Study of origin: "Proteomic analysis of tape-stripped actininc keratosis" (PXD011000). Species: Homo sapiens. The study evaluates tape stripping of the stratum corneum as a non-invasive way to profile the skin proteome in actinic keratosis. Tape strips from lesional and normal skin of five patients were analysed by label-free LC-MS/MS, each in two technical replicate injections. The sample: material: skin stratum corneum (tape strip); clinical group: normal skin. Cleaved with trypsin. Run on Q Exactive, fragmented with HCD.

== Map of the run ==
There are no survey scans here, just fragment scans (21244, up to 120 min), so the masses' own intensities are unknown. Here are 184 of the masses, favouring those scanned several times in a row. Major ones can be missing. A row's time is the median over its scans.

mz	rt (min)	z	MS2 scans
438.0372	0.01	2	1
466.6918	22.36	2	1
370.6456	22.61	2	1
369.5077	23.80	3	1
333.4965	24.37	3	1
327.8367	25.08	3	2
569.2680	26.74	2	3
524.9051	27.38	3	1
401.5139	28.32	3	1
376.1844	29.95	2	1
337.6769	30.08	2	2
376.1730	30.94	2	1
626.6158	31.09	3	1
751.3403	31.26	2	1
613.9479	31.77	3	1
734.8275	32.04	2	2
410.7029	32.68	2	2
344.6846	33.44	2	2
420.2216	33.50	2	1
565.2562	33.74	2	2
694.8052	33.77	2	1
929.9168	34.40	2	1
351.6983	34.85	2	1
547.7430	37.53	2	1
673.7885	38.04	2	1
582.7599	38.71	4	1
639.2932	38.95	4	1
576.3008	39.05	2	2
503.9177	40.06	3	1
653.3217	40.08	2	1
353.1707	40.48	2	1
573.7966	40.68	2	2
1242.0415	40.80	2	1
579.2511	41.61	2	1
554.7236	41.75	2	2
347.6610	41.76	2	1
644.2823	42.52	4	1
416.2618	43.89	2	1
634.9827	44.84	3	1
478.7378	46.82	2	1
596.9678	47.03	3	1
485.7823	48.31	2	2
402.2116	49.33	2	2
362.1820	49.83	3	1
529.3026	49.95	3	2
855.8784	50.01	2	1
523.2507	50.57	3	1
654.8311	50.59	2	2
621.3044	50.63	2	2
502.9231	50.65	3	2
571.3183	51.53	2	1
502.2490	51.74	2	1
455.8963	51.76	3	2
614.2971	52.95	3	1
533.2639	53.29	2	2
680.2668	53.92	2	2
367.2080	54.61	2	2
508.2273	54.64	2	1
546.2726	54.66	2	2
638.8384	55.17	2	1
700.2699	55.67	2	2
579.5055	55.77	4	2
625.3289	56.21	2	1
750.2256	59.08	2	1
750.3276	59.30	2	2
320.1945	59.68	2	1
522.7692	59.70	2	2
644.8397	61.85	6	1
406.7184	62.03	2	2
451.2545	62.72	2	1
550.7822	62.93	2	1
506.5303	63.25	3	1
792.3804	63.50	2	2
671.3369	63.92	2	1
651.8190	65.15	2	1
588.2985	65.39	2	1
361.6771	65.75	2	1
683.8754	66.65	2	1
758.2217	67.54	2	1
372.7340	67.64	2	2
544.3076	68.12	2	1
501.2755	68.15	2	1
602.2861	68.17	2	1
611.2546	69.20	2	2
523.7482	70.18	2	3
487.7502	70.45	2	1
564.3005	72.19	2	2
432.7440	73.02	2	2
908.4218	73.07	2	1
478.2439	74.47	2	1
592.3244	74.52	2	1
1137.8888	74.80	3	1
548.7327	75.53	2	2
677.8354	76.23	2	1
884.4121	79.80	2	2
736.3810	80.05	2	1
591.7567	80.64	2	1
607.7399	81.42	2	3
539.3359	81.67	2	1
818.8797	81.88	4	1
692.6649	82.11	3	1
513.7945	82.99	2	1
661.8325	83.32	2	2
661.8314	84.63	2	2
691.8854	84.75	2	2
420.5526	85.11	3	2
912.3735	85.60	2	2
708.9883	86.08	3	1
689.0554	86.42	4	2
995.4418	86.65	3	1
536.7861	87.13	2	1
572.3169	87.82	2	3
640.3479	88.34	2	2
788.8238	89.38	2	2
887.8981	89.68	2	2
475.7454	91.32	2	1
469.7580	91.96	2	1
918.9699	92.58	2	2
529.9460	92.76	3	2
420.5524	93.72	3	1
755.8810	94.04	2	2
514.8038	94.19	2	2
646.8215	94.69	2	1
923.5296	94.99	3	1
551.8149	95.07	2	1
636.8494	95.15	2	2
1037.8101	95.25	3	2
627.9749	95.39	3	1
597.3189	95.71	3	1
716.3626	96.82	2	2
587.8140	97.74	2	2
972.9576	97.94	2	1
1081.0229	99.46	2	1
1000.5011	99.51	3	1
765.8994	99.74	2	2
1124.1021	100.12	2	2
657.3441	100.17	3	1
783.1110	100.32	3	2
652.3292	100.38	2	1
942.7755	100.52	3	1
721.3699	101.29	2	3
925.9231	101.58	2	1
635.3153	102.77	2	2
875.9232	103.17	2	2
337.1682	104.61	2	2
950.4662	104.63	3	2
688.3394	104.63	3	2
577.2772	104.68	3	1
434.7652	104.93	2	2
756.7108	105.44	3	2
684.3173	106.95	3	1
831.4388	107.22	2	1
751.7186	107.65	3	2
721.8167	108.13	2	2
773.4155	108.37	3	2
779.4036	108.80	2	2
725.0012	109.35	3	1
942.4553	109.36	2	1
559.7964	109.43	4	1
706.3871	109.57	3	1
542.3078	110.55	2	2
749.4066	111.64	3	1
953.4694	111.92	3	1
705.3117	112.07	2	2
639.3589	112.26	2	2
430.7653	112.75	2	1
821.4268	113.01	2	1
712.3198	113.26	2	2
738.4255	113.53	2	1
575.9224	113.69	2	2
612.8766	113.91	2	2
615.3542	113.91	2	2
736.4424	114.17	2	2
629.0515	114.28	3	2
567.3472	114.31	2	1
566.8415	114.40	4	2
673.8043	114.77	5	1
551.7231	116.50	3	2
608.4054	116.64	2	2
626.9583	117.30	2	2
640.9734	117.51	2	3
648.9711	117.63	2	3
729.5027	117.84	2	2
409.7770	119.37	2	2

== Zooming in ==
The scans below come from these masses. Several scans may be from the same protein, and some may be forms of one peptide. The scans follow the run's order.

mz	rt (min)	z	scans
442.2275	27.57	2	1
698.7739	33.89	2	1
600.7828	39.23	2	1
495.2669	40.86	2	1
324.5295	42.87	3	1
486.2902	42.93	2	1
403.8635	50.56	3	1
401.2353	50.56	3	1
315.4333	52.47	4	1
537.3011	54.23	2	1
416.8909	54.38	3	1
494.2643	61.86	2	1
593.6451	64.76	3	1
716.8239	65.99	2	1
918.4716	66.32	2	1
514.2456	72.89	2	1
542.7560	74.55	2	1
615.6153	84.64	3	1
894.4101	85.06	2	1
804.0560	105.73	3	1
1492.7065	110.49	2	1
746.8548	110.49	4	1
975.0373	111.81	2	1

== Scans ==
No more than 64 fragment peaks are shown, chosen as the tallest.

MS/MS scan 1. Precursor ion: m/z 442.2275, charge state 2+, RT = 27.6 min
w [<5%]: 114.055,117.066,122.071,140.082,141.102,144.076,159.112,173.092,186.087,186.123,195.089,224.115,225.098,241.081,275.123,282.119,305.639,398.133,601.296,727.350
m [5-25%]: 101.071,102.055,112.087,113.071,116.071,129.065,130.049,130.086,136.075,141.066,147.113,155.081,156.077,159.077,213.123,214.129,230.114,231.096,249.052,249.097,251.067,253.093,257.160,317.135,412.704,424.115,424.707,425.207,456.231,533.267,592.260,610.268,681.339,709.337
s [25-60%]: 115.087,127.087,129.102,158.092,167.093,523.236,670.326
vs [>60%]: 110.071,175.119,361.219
Best candidate: GRHGDSVR
Chance of being right: 0.95
Alternatives: none
Protein: Keratin, type II cytoskeletal 1 (KRT1, P04264) (or a close relative)
Assigned peaks:
y1: 175.119
imm(H): 110.071
y3: 361.219
b5: 523.236
internal-HG-CO: 167.093
y1-NH3: 158.092
y6: 670.326
y5: 533.267
imm(R-NH3): 112.087
b6: 610.268
y4-NH3++: 230.114
a7: 681.339
b7: 709.337
b2: 214.129
y2-NH3: 257.160
b6-H2O: 592.260
internal-HG: 195.089
b6++: 305.639

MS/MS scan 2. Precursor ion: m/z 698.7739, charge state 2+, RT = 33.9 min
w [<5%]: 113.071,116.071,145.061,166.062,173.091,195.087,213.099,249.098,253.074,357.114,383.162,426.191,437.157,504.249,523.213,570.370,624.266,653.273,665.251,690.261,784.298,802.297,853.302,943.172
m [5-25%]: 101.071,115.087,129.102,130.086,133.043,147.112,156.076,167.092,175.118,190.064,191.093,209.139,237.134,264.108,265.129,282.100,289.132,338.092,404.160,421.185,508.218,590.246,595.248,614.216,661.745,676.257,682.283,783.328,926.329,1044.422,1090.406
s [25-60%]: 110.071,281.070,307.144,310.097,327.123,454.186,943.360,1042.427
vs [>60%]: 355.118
Best candidate: (cam)-C(cam)HVC(cam)TSSSNC(cam)K
Chance of being right: 0.85
Alternatives: none
Protein: Lymphocyte antigen 6D (LY6D, Q14210)
Assigned peaks:
b2: 355.118
y8: 943.360
y9: 1042.427
imm(H): 110.071
b3: 454.186
y2: 307.144
a2: 327.123
y1-H2O: 129.102
imm(C(cam)): 133.043
y7: 783.328
y6: 682.283
y1: 147.112
y10++: 590.246
a1: 190.064
y1-NH3: 130.086
y3: 421.185
y4: 508.218
y8-NH3: 926.329
internal-HV: 237.134
b4: 614.216
y5: 595.248
internal-HV-CO: 209.139
b9: 1090.406
y2-H2O: 289.132
y3-NH3: 404.160
parent-NH3++: 690.261
a3: 426.191
b6: 802.297
y6-NH3: 665.251
y7-H2O++: 383.162

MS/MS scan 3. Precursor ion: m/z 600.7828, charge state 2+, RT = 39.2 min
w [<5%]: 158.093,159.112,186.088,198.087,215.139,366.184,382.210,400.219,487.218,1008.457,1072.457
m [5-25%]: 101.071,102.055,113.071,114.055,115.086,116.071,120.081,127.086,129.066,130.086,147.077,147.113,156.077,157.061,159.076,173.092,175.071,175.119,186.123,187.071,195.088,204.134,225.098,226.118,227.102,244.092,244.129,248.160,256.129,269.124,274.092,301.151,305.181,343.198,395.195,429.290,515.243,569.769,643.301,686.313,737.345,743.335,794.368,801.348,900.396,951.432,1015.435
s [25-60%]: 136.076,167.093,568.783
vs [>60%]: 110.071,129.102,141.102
Best candidate: (cam)-KDVDGAYM(ox)TK
Chance of being right: 0.70
Alternatives: none
Protein: Keratin, type II cytoskeletal 1 (KRT1, P04264) (or a close relative), if the peptide is right
Assigned peaks:
y1-H2O: 129.102
imm(Y): 136.076
parent-CH4SO++: 568.783
y1-NH3: 130.086
y1: 147.113
y2: 248.160
b2: 301.151
b1: 186.123
y6: 686.313
y7-CH4SO: 737.345
b4: 515.243
y9-CH4SO: 951.432
y9: 1015.435
b6: 643.301
y7: 801.348
y3: 395.195
internal-DGA: 244.092
y8: 900.396
b3-H2O: 382.210
b3: 400.219

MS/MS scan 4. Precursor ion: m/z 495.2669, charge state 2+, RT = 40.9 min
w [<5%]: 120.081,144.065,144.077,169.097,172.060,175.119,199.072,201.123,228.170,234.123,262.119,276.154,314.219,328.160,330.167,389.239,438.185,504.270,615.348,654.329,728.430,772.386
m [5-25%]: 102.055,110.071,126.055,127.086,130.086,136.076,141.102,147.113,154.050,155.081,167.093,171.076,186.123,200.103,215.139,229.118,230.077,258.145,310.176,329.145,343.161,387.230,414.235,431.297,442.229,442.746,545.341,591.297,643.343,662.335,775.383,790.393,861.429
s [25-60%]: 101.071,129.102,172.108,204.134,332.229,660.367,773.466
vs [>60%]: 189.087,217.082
Best candidate: SEIDNVK(cam)K
Chance of being right: 0.75
Alternatives: none
Protein: Keratin, type II cytoskeletal 1 (KRT1, P04264) (or a close relative), if the peptide is right
Assigned peaks:
b2: 217.082
a2: 189.087
y5: 660.367
y1-H2O: 129.102
y2: 332.229
y4: 545.341
y1: 147.113
internal-DN: 230.077
y1-NH3: 130.086
internal-IDN: 343.161
y6++: 387.230
y3: 431.297
imm(E): 102.055
internal-DNV: 329.145
internal-ID: 229.118
internal-IDNV: 442.229
y7-H2O++: 442.746
y5-NH3: 643.343
internal-ID-CO: 201.123
b3: 330.167
b2-H2O: 199.072
y2-H2O: 314.219

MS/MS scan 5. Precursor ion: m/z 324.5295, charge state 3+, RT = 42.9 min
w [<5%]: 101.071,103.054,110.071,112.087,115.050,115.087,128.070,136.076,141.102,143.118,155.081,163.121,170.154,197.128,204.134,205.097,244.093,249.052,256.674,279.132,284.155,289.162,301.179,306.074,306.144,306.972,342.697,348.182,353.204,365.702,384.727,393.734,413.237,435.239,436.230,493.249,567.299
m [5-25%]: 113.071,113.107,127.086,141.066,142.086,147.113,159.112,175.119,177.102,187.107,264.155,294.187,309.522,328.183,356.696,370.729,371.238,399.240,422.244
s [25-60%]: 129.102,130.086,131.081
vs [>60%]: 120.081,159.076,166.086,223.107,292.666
Best candidate: (cam)-RRVDQLK
Chance of being right: 0.35
Alternatives: none
Protein: Keratin, type II cytoskeletal 1 (KRT1, P04264) (or a close relative), if the peptide is right
Assigned peaks:
b4++: 292.666
y1-H2O: 129.102
y1-NH3: 130.086
b5++: 356.696
y1: 147.113
y6-H2O++: 370.729
imm(Q): 101.071
b4-NH3: 567.299
b6++: 413.237
imm(R-NH3): 112.087
b5-NH3++: 348.182
b4-NH3++: 284.155
b2-NH3: 353.204

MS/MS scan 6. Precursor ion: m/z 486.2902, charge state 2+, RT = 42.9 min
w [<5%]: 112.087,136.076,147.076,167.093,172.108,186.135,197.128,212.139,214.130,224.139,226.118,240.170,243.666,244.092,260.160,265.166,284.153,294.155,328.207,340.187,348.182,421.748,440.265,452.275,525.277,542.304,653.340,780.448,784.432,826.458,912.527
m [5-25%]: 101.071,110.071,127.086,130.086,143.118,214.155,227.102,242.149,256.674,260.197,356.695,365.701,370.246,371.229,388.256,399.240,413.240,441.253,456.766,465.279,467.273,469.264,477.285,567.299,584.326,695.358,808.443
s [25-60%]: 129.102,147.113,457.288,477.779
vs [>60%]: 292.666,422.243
Best candidate: (cam)-RRVDQLK
Chance of being right: 0.85
Alternatives: none
Protein: Keratin, type II cytoskeletal 1 (KRT1, P04264) (or a close relative)
Assigned peaks:
b4++: 292.666
parent-NH3++: 477.779
y1-H2O: 129.102
y1: 147.113
b4: 584.326
parent-H2O++: 477.285
y3: 388.256
b4-NH3: 567.299
y1-NH3: 130.086
b5++: 356.695
b5-NH3: 695.358
y3-NH3: 371.229
y3-H2O: 370.246
internal-QL: 242.149
b6++: 413.240
internal-QL-CO: 214.155
y2: 260.197
b6-NH3: 808.443
imm(Q): 101.071
b4-NH3++: 284.153
imm(R-NH3): 112.087
b1: 214.130
a1: 186.135
b3-NH3: 452.275
b5-NH3++: 348.182
internal-DQ: 244.092

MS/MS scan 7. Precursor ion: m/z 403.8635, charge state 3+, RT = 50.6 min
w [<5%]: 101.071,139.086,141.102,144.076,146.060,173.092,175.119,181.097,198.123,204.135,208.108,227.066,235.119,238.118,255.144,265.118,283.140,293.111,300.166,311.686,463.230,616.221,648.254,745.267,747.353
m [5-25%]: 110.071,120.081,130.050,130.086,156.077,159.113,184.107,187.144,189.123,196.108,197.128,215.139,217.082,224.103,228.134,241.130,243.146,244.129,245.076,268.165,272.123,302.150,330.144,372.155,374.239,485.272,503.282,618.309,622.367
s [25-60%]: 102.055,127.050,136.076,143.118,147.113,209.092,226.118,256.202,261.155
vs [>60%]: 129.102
Best candidate: (cam)-NKYEDEINK
Chance of being right: 0.70
Alternatives: none
Protein: Keratin, type II cytoskeletal 1 (KRT1, P04264) (or a close relative), if the peptide is right
Assigned peaks:
y1-H2O: 129.102
y2: 261.155
imm(E): 102.055
imm(Y): 136.076
y1: 147.113
y3: 374.239
y1-NH3: 130.086
y2-NH3: 244.129
y5: 618.309
y4-H2O: 485.272
y4: 503.282
y2-H2O: 243.146
y6: 747.353
a1: 144.076
b2-NH3: 283.140
b3: 463.230
b2: 300.166

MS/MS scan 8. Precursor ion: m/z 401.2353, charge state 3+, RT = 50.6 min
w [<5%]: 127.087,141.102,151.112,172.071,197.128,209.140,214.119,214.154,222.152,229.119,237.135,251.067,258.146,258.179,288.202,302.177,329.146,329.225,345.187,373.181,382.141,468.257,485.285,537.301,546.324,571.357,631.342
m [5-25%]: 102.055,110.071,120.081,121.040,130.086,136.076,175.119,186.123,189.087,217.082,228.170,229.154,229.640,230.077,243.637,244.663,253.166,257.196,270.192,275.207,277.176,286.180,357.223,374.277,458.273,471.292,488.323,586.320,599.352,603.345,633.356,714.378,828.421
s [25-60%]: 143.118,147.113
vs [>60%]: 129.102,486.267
Best candidate: LRSEIDNVKK
Chance of being right: 0.99
Alternatives: none
Protein: Keratin, type II cytoskeletal 1 (KRT1, P04264) (or a close relative)
Assigned peaks:
b4: 486.267
y1-H2O: 129.102
y1: 147.113
y2: 275.207
a4: 458.273
y5: 603.345
y1-NH3: 130.086
internal-DN: 230.077
b2-NH3: 253.166
b6: 714.378
y4: 488.323
b2: 270.192
b5: 599.352
y3: 374.277
y5-NH3: 586.320
internal-VK: 228.170
internal-NV-CO: 186.123
b3: 357.223
b7: 828.421
b4++: 243.637
y2-H2O: 257.196
internal-SE-CO: 189.087
y4-NH3: 471.292
internal-SE: 217.082
imm(E): 102.055
y4++: 244.663
internal-DNV: 329.146
internal-NV: 214.119
y5++: 302.177
internal-ID: 229.119
b2-NH3++: 127.087
b4-H2O: 468.257
a3: 329.225
y2-NH3: 258.179
a5: 571.357
internal-RSE: 373.181

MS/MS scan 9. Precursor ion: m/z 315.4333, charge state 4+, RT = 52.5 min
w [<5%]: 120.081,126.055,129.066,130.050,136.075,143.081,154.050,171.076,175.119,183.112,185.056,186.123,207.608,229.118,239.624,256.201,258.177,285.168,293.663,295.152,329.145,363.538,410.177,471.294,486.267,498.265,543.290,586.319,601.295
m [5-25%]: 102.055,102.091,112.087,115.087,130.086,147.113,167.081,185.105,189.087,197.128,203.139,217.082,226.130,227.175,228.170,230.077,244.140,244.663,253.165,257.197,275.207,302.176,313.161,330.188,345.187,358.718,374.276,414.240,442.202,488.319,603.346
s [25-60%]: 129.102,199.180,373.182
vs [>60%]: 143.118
Compared with scan 8, the neutral mass is about 57.02 Da heavier. The peaks in common include that scan's y1, y2, y3, y4, y4++, y5 and y5++. Shifted by that mass: scan 8's b4 to 543.290.
Best candidate: (cam)-LRSEIDNVKK
Chance of being right: 0.75
Alternatives: LRSE(cam)IDNVKK, probability 0.05
Protein: Keratin, type II cytoskeletal 1 (KRT1, P04264) (or a close relative), if the peptide is right
Assigned peaks for the first candidate:
a1: 143.118
y1-H2O: 129.102
internal-RSE: 373.182
y1: 147.113
y5++: 302.176
y2: 275.207
y5: 603.346
y1-NH3: 130.086
imm(E): 102.055
imm(R-NH3): 112.087
y4: 488.319
y3: 374.276
y6++: 358.718
y4++: 244.663
y2-H2O: 257.197
internal-RSEI: 486.267
y9+++: 363.538
y5-NH3: 586.319
internal-DNV: 329.145
y4-NH3: 471.294
y5-NH3++: 293.663
b4: 543.290

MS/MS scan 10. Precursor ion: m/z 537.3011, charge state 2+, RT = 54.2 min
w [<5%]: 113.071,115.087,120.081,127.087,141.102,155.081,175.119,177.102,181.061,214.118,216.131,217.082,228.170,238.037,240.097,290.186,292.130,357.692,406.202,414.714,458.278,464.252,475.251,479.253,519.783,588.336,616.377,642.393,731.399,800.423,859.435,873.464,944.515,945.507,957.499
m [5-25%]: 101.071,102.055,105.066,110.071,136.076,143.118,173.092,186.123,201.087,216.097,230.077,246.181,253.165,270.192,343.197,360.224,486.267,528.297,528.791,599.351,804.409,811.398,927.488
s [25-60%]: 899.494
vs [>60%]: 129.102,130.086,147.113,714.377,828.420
Compared with scan 8, this peptide measures about 128.10 Da lighter. The peaks in common include that scan's b2, b4, b5, b6, b7 and y1. Moved by the same mass: scan 8's y3 to 246.181 (y2 here), y4 to 360.224 (y3 here), y5 to 475.251 (y4 here).
Best candidate: LRSEIDNVK
Chance of being right: 0.99
Alternatives: none
Protein: Keratin, type II cytoskeletal 1 (KRT1, P04264) (or a close relative)
Assigned peaks:
y1: 147.113
b7: 828.420
y1-H2O: 129.102
y1-NH3: 130.086
b6: 714.377
a8: 899.494
b8: 927.488
y3: 360.224
y2: 246.181
b4: 486.267
b2-NH3: 253.165
b5: 599.351
parent-NH3++: 528.791
internal-DN: 230.077
y7: 804.409
internal-NV-CO: 186.123
b2: 270.192
y3-NH3: 343.197
imm(E): 102.055
b7-NH3: 811.398
parent-H2O++: 528.297
b7++: 414.714
y4: 475.251
y2-H2O: 228.170
a7: 800.423
b6++: 357.692
y5: 588.336
internal-NV: 214.118
internal-SE: 217.082
b8++: 464.252
b7-NH3++: 406.202

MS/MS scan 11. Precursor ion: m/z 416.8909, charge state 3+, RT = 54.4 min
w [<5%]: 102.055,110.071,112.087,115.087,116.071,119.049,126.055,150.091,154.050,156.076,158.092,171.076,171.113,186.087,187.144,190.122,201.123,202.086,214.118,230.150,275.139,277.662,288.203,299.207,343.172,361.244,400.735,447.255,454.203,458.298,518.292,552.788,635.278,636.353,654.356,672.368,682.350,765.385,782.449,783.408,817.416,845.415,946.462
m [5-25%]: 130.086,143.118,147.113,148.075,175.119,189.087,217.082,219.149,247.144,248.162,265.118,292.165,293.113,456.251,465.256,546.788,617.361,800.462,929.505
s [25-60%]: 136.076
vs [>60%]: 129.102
Best candidate: (cam)-VYEGERPLTK
Chance of being right: 0.90
Alternatives: none
Protein: Endoplasmic reticulum chaperone BiP (HSPA5, P11021)
Assigned peaks:
a1: 129.102
imm(Y): 136.076
internal-YE-CO: 265.118
y1: 147.113
y1-NH3: 130.086
y7: 800.462
y8++: 465.256
y9++: 546.788
a2: 292.165
y2: 248.162
internal-YE: 293.113
y8: 929.505
y8-H2O++: 456.251
y7++: 400.735
imm(E): 102.055
y2-H2O: 230.150
y4: 458.298
internal-GER: 343.172
y7-H2O: 782.449
y3: 361.244
y2-NH3++: 116.071
imm(R-NH3): 112.087

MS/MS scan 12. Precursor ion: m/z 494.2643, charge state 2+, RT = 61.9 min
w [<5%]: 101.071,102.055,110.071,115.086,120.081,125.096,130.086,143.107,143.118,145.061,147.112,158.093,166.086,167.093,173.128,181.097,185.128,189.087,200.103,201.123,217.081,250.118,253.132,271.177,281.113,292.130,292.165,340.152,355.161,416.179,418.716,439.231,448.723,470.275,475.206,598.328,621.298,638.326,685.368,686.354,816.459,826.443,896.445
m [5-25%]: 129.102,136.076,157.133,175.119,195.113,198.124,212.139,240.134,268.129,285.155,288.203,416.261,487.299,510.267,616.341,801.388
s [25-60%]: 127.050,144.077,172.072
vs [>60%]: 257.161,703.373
Best candidate: (cam)-NLSEAQLR
Chance of being right: 0.85
Alternatives: none
Protein: Calmodulin-like protein 5 (CALML5, Q9NZT1)
Assigned peaks:
y6: 703.373
a2: 257.161
a1: 144.077
b1: 172.072
y4: 487.299
y5: 616.341
y1: 175.119
b2: 285.155
y2: 288.203
y3: 416.261
b2-NH3: 268.129
y7: 816.459
internal-SE: 217.081
imm(Q): 101.071
b3-NH3: 355.161
y1-NH3: 158.093
internal-AQ: 200.103
imm(E): 102.055
y4-NH3: 470.275
y2-NH3: 271.177
internal-SE-CO: 189.087
y6-H2O: 685.368
y5-H2O: 598.328
internal-SEAQ: 416.179
internal-LS: 201.123
internal-LS-CO: 173.128

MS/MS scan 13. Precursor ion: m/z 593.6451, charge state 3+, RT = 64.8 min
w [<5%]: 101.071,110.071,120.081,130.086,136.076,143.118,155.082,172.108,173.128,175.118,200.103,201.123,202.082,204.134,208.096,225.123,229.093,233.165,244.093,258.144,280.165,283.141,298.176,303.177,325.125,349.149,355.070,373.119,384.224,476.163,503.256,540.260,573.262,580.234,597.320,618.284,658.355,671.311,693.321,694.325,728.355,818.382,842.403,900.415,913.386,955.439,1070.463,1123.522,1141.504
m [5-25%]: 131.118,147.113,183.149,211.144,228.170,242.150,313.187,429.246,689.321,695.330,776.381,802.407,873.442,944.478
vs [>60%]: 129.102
Best candidate: VKPISLADHC(cam)TQPGQK
Chance of being right: 0.99
Alternatives: none
Protein: Kallikrein-8 (KLK8, O60259)
Assigned peaks:
y1-H2O: 129.102
y4: 429.246
y14++: 776.381
b2-NH3: 211.144
b2: 228.170
y1: 147.113
imm(Q): 101.071
y12++: 671.311
y1-NH3: 130.086
imm(H): 110.071
y10: 1141.504
y7: 818.382
y9: 1070.463
y8: 955.439
y2-NH3: 258.144
y6: 658.355

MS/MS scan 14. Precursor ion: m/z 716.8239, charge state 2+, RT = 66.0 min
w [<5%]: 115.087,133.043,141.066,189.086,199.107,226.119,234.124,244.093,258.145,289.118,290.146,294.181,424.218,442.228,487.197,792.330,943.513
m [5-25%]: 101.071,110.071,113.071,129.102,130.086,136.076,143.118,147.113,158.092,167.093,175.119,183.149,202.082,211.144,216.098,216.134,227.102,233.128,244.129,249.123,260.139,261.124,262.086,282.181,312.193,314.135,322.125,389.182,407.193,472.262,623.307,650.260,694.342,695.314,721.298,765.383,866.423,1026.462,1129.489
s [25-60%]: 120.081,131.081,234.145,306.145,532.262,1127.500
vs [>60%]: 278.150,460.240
Best candidate: (cam)-TFTC(cam)TAAYPESK
Chance of being right: 0.65
Alternatives: none
Protein: Immunoglobulin heavy constant alpha 1 (IGHA1, P01876), if the peptide is right
Assigned peaks:
a2: 278.150
y4: 460.240
a1: 131.081
y10: 1127.500
b2: 306.145
y2: 234.145
imm(F): 120.081
internal-YP-CO: 233.128
y1-H2O: 129.102
imm(Y): 136.076
y5: 623.307
b3: 407.193
y8: 866.423
y6: 694.342
internal-PE: 227.102
y7: 765.383
y1: 147.113
y9: 1026.462
internal-TC(cam): 262.086
b3-H2O: 389.182
y2-H2O: 216.134
internal-PES: 314.135
y1-NH3: 130.086
internal-TAA: 244.129
internal-FT: 249.123
b6-H2O: 721.298
b5-H2O: 650.260
internal-YP: 261.124
internal-PE-CO: 199.107
y4-H2O: 442.228
b7-H2O: 792.330
imm(C(cam)): 133.043
internal-TAA-H2O: 226.119

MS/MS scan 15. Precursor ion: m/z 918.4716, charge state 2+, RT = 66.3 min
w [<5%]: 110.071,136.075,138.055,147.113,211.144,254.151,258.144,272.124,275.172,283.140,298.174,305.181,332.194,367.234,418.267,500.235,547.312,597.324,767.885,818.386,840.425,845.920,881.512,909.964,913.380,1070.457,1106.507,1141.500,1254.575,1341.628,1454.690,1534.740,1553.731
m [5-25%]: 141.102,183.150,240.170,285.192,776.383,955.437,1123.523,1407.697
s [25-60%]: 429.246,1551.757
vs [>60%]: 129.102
Against scan 13, the neutral mass is about 57.02 Da heavier. Recurring here: scan 13's y1, y4, y7, y8, y9, y10 and y14++. Shifted by that mass: scan 13's b2 to 285.192.
Best candidate: (cam)-VKPISLADHC(cam)TQPGQK
Chance of being right: 0.85
Alternatives: none
Protein: Kallikrein-8 (KLK8, O60259)
Assigned peaks:
a1: 129.102
y14: 1551.757
y4: 429.246
b2: 285.192
y14++: 776.383
y8: 955.437
b12: 1407.697
internal-PI-CO: 183.150
y12: 1341.628
internal-PI: 211.144
y10: 1141.500
internal-QPG: 283.140
internal-PIS: 298.174
y9: 1070.457
y15++: 840.425
y1: 147.113
y7: 818.386
y14-NH3: 1534.740
y11: 1254.575
y3: 332.194
imm(H): 110.071
y2: 275.172
parent-NH3++: 909.964
b8: 881.512
y13: 1454.690
internal-PISLAD: 597.324
y2-NH3: 258.144
y14-NH3++: 767.885

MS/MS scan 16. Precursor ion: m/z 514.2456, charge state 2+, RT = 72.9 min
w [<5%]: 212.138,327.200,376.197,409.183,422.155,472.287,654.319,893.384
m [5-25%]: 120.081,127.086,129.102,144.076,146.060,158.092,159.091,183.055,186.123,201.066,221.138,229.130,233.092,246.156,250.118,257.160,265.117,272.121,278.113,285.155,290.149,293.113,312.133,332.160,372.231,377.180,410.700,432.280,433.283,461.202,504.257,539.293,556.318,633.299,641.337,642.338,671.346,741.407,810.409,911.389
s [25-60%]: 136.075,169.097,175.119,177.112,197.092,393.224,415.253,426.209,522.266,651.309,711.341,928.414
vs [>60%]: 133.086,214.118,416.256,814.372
Best candidate: VNYEEFAR
Chance of being right: 0.99
Alternatives: none
Protein: Calmodulin-like protein 5 (CALML5, Q9NZT1)
Assigned peaks:
y6: 814.372
b2: 214.118
y4: 522.266
y5: 651.309
y7: 928.414
imm(Y): 136.075
b2-NH3: 197.092
y1: 175.119
y3: 393.224
y7-NH3: 911.389
a2: 186.123
internal-NY-CO: 250.118
imm(F): 120.081
y2: 246.156
y5-H2O: 633.299
y1-NH3: 158.092
internal-YE-CO: 265.117
y2-NH3: 229.130
internal-YE: 293.113
internal-NY: 278.113
y4-H2O: 504.257
b3: 377.180
y3-NH3: 376.197
internal-YEE: 422.155

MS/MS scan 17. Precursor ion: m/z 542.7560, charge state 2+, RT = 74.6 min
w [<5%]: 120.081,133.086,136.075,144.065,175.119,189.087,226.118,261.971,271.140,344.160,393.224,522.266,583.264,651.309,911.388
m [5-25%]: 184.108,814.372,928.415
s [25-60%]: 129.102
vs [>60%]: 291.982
Against scan 16, this peptide measures about 57.02 Da heavier. Shared peaks include scan 16's y1, y3, y4, y5, y6 and y7. Shifted by that mass: scan 16's b2 to 271.140.
Best candidate: (cam)-VNYEEFAR
Chance of being right: 0.90
Alternatives: none
Protein: Calmodulin-like protein 5 (CALML5, Q9NZT1)
Assigned peaks:
a1: 129.102
y6: 814.372
y7: 928.415
y4: 522.266
b2: 271.140
y5: 651.309
y7-NH3: 911.388
y1: 175.119
y3: 393.224
imm(Y): 136.075
imm(F): 120.081

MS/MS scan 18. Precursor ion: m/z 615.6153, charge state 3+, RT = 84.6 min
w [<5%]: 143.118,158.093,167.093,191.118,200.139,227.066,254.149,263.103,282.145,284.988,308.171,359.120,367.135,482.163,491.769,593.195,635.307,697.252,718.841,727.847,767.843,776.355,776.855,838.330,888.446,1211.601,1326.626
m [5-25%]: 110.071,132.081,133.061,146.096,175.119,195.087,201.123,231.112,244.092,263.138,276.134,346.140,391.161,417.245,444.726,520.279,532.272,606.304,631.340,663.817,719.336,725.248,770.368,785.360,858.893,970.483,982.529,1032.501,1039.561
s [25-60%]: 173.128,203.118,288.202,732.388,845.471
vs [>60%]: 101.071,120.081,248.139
Best candidate: (cam)-AFDQDGDGHITVDELR
Chance of being right: 0.85
Alternatives: none
Protein: Calmodulin-like protein 5 (CALML5, Q9NZT1)
Assigned peaks:
a1: 101.071
a2: 248.139
imm(F): 120.081
y6: 732.388
y2: 288.202
y7: 845.471
internal-TV-CO: 173.128
y14++: 785.360
y1: 175.119
y3: 417.245
imm(H): 110.071
y13-NH3++: 719.336
y11++: 606.304
y4: 532.272
internal-TV: 201.123
internal-DQ: 244.092
b2: 276.134
y5: 631.340
y12++: 663.817
y15++: 858.893
internal-GH: 195.087
b3: 391.161
y9: 1039.561
y9++: 520.279
y8: 982.529
y13++: 727.847
y14-H2O++ isotope: 776.855
y13-H2O++: 718.841
y12: 1326.626
y11: 1211.601
y14-H2O++: 776.355
internal-GH-CO: 167.093
y8++: 491.769
internal-DQD: 359.120
internal-GDGH: 367.135
internal-FD: 263.103
y1-NH3: 158.093
internal-GHI: 308.171

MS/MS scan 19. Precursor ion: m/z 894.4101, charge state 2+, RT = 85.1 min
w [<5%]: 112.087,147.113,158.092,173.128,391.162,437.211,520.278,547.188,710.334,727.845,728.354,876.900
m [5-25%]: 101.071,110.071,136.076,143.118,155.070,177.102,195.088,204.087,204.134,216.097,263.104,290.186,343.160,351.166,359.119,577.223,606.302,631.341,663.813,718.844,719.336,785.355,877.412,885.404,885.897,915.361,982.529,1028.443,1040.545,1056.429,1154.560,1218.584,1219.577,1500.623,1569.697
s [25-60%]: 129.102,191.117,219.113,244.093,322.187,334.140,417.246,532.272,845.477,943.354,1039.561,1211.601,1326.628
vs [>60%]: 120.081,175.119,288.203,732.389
Against scan 18, the neutral mass is about 57.02 Da lighter. Shared peaks include scan 18's y9, y9++, y11, y11++, y12, y12++, y13++ and y14++. Shifted by that mass: that scan's b2 to 219.113, b3 to 334.140.
Best candidate: AFDQDGDGHITVDELR
Chance of being right: 0.99
Alternatives: none
Protein: Calmodulin-like protein 5 (CALML5, Q9NZT1)
Assigned peaks:
y6: 732.389
y2: 288.203
y1: 175.119
imm(F): 120.081
a2: 191.117
y7: 845.477
y3: 417.246
b2: 219.113
y11: 1211.601
y4: 532.272
y12: 1326.628
b9: 943.354
internal-DQ: 244.093
b3: 334.140
y9: 1039.561
y13-NH3++: 719.336
imm(Q): 101.071
y14++: 785.355
y5: 631.341
imm(H): 110.071
y11++: 606.302
b10: 1056.429
a9: 915.361
parent-NH3++: 885.897
internal-DQ-CO: 216.097
internal-DQD: 359.119
y14: 1569.697
y12++: 663.813
parent-H2O++: 885.404
internal-FD: 263.104
y13-H2O++: 718.844
internal-GH: 195.088
y8: 982.529
a10: 1028.443
b14: 1500.623
b5: 577.223
imm(R-NH3): 112.087
y13++: 727.845
y9++: 520.278
y1-NH3: 158.092
internal-FDQ: 391.162

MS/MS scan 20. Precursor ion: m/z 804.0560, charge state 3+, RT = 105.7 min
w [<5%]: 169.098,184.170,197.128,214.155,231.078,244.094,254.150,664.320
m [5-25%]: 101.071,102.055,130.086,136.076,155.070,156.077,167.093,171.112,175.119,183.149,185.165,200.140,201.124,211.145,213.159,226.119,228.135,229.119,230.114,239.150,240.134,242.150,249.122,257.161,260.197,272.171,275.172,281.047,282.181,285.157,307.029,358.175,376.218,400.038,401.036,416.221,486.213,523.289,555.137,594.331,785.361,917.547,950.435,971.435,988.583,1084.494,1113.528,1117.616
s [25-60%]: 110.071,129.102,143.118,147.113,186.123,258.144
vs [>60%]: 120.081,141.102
Best candidate: (cam)-KGDTFSC(cam)M(ox)VGHEALPLAFTQK
Chance of being right: 0.70
Alternatives: none
Protein: Immunoglobulin heavy constant alpha 1 (IGHA1, P01876), if the peptide is right
Assigned peaks:
imm(F): 120.081
y1-H2O: 129.102
b1: 186.123
imm(H): 110.071
y1: 147.113
y2-NH3: 258.144
imm(Q): 101.071
y3: 376.218
y1-NH3: 130.086
internal-ALP: 282.181
y4: 523.289
b4++: 230.114
y9: 988.583
y5: 594.331
y2: 275.172
b3: 358.175
imm(E): 102.055
b2-NH3: 226.119
y10: 1117.616
y8: 917.547
y2-H2O: 257.161

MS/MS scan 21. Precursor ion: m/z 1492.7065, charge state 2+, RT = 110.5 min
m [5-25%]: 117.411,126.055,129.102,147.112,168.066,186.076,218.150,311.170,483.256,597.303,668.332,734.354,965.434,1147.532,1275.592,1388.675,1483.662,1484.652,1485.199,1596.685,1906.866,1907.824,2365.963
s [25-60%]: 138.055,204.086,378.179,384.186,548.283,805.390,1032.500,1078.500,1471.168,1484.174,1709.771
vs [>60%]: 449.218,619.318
Best candidate: (cam)-TPGAVNAC(cam)HLSC(cam)SALLQDNIADAVAC(cam)AK
Chance of being right: 0.70
Alternatives: none
Protein: Lysozyme C (LYZ, P61626), if the peptide is right
Assigned peaks:
y4: 449.218
y6: 619.318
y3: 378.179
y8: 805.390
y10: 1032.500
y5: 548.283
b10: 1078.500
b16: 1709.771
parent-NH3++: 1484.174
b4: 384.186
y2: 218.150
y7: 734.354
y13: 1388.675
b9: 965.434
b5: 483.256
y18: 1906.866
b7: 668.332
b14: 1483.662
y12: 1275.592
y11: 1147.532
y1: 147.112
b6: 597.303
y1-H2O: 129.102

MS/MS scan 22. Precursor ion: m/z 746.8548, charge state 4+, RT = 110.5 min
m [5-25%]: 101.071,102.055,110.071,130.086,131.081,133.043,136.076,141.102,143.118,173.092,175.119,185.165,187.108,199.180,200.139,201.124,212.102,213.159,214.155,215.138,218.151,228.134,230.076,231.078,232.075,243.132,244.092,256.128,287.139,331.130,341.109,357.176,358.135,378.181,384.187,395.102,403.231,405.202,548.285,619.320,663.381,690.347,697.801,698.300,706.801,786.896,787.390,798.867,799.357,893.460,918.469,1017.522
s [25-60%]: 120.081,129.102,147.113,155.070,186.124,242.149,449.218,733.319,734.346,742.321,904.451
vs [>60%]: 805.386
Best candidate: (cam)-TPGAVNAC(cam)HLSC(cam)SALLQDNIADAVAC(cam)AK
Chance of being right: 0.70
Alternatives: none
Protein: Lysozyme C (LYZ, P61626), if the peptide is right
Assigned peaks:
y8: 805.386
y7: 734.346
y1-H2O: 129.102
y1: 147.113
b14-H2O++: 733.319
internal-LQ: 242.149
y4: 449.218
b14++: 742.321
internal-QD: 244.092
y2: 218.151
y1-NH3: 130.086
y3: 378.181
imm(Q): 101.071
imm(H): 110.071
y2-H2O: 200.139
y6: 619.320
b15++: 798.867
a2: 228.134
y15++ isotope: 787.390
y15++: 786.896
a1: 131.081
internal-QDN: 358.135
b4: 384.187
internal-LQD: 357.176
b13++: 706.801
internal-DN: 230.076
internal-LQ-CO: 214.155
y5: 548.285
b13-NH3++: 698.300
y9: 918.469
b13-H2O++: 697.801
internal-AC(cam): 232.075
y2-NH3: 201.124
imm(C(cam)): 133.043
b2: 256.128

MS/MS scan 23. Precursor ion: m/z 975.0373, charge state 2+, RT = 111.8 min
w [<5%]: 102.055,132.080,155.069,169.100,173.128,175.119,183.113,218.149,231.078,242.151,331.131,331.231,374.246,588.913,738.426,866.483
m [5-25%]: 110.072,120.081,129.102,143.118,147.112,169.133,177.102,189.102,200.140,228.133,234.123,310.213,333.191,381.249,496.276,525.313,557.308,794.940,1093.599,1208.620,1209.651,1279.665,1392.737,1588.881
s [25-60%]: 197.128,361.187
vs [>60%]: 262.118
Best candidate: (cam)-FGVPVIADGGIQNVGHIAK
Chance of being right: 0.70
Alternatives: none
Protein: Inosine-5'-monophosphate dehydrogenase 2 (IMPDH2, P12268), if the peptide is right
Assigned peaks:
b2: 262.118
internal-VP: 197.128
b3: 361.187
internal-VP-CO: 169.133
a1: 177.102
y16: 1588.881
y1-H2O: 129.102
internal-PVI: 310.213
y11: 1093.599
y13: 1279.665
y14: 1392.737
y16++: 794.940
a2: 234.123
y12: 1208.620
internal-PVIAD: 496.276
a3: 333.191
y2-H2O: 200.140
imm(F): 120.081
y5: 525.313
internal-PVIA: 381.249
imm(H): 110.072
b5: 557.308
y1: 147.112
internal-GGI: 228.133
internal-IQ: 242.151
y3: 331.231
y8: 866.483
y7: 738.426
y2: 218.149

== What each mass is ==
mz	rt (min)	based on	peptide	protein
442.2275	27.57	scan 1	GRHGDSVR	KRT1 (or a close relative)
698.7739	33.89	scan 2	(cam)-C(cam)HVC(cam)TSSSNC(cam)K	LY6D
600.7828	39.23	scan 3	(cam)-KDVDGAYM(ox)TK (uncertain)	KRT1 (or a close relative), if the peptide is right
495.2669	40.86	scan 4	SEIDNVK(cam)K (uncertain)	KRT1 (or a close relative), if the peptide is right
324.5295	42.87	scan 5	(cam)-RRVDQLK (only a guess)	KRT1 (or a close relative), if the peptide is right
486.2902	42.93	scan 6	(cam)-RRVDQLK	KRT1 (or a close relative)
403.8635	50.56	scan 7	(cam)-NKYEDEINK (uncertain)	KRT1 (or a close relative), if the peptide is right
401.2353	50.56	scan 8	LRSEIDNVKK	KRT1 (or a close relative)
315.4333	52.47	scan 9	(cam)-LRSEIDNVKK (uncertain)	KRT1 (or a close relative), if the peptide is right
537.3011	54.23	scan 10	LRSEIDNVK	KRT1 (or a close relative)
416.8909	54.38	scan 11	(cam)-VYEGERPLTK	HSPA5
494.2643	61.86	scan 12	(cam)-NLSEAQLR	CALML5
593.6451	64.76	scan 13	VKPISLADHC(cam)TQPGQK	KLK8
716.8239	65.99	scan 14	(cam)-TFTC(cam)TAAYPESK (uncertain)	IGHA1, if the peptide is right
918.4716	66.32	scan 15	(cam)-VKPISLADHC(cam)TQPGQK	KLK8
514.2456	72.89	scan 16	VNYEEFAR	CALML5
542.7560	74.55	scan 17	(cam)-VNYEEFAR	CALML5
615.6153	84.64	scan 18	(cam)-AFDQDGDGHITVDELR	CALML5
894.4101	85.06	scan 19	AFDQDGDGHITVDELR	CALML5
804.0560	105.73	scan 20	(cam)-KGDTFSC(cam)M(ox)VGHEALPLAFTQK (uncertain)	IGHA1, if the peptide is right
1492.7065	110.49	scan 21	(cam)-TPGAVNAC(cam)HLSC(cam)SALLQDNIADAVAC(cam)AK (uncertain)	LYZ, if the peptide is right
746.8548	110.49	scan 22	(cam)-TPGAVNAC(cam)HLSC(cam)SALLQDNIADAVAC(cam)AK (uncertain)	LYZ, if the peptide is right
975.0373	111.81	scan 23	(cam)-FGVPVIADGGIQNVGHIAK (uncertain)	IMPDH2, if the peptide is right

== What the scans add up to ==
- Scans 1, 6, 8 and 10: 4 peptides of Keratin, type II cytoskeletal 1 (KRT1, P04264). These scans cover residues 240-246, 385-392 and 408-417 of its 644 residues. Scans 3, 4, 5, 7 and 9 may belong here too.
- Scans 12, 16, 17, 18 and 19: 3 peptides of Calmodulin-like protein 5 (CALML5, Q9NZT1). These scans cover residues 43-50, 89-104 and 134-141 of its 146 residues.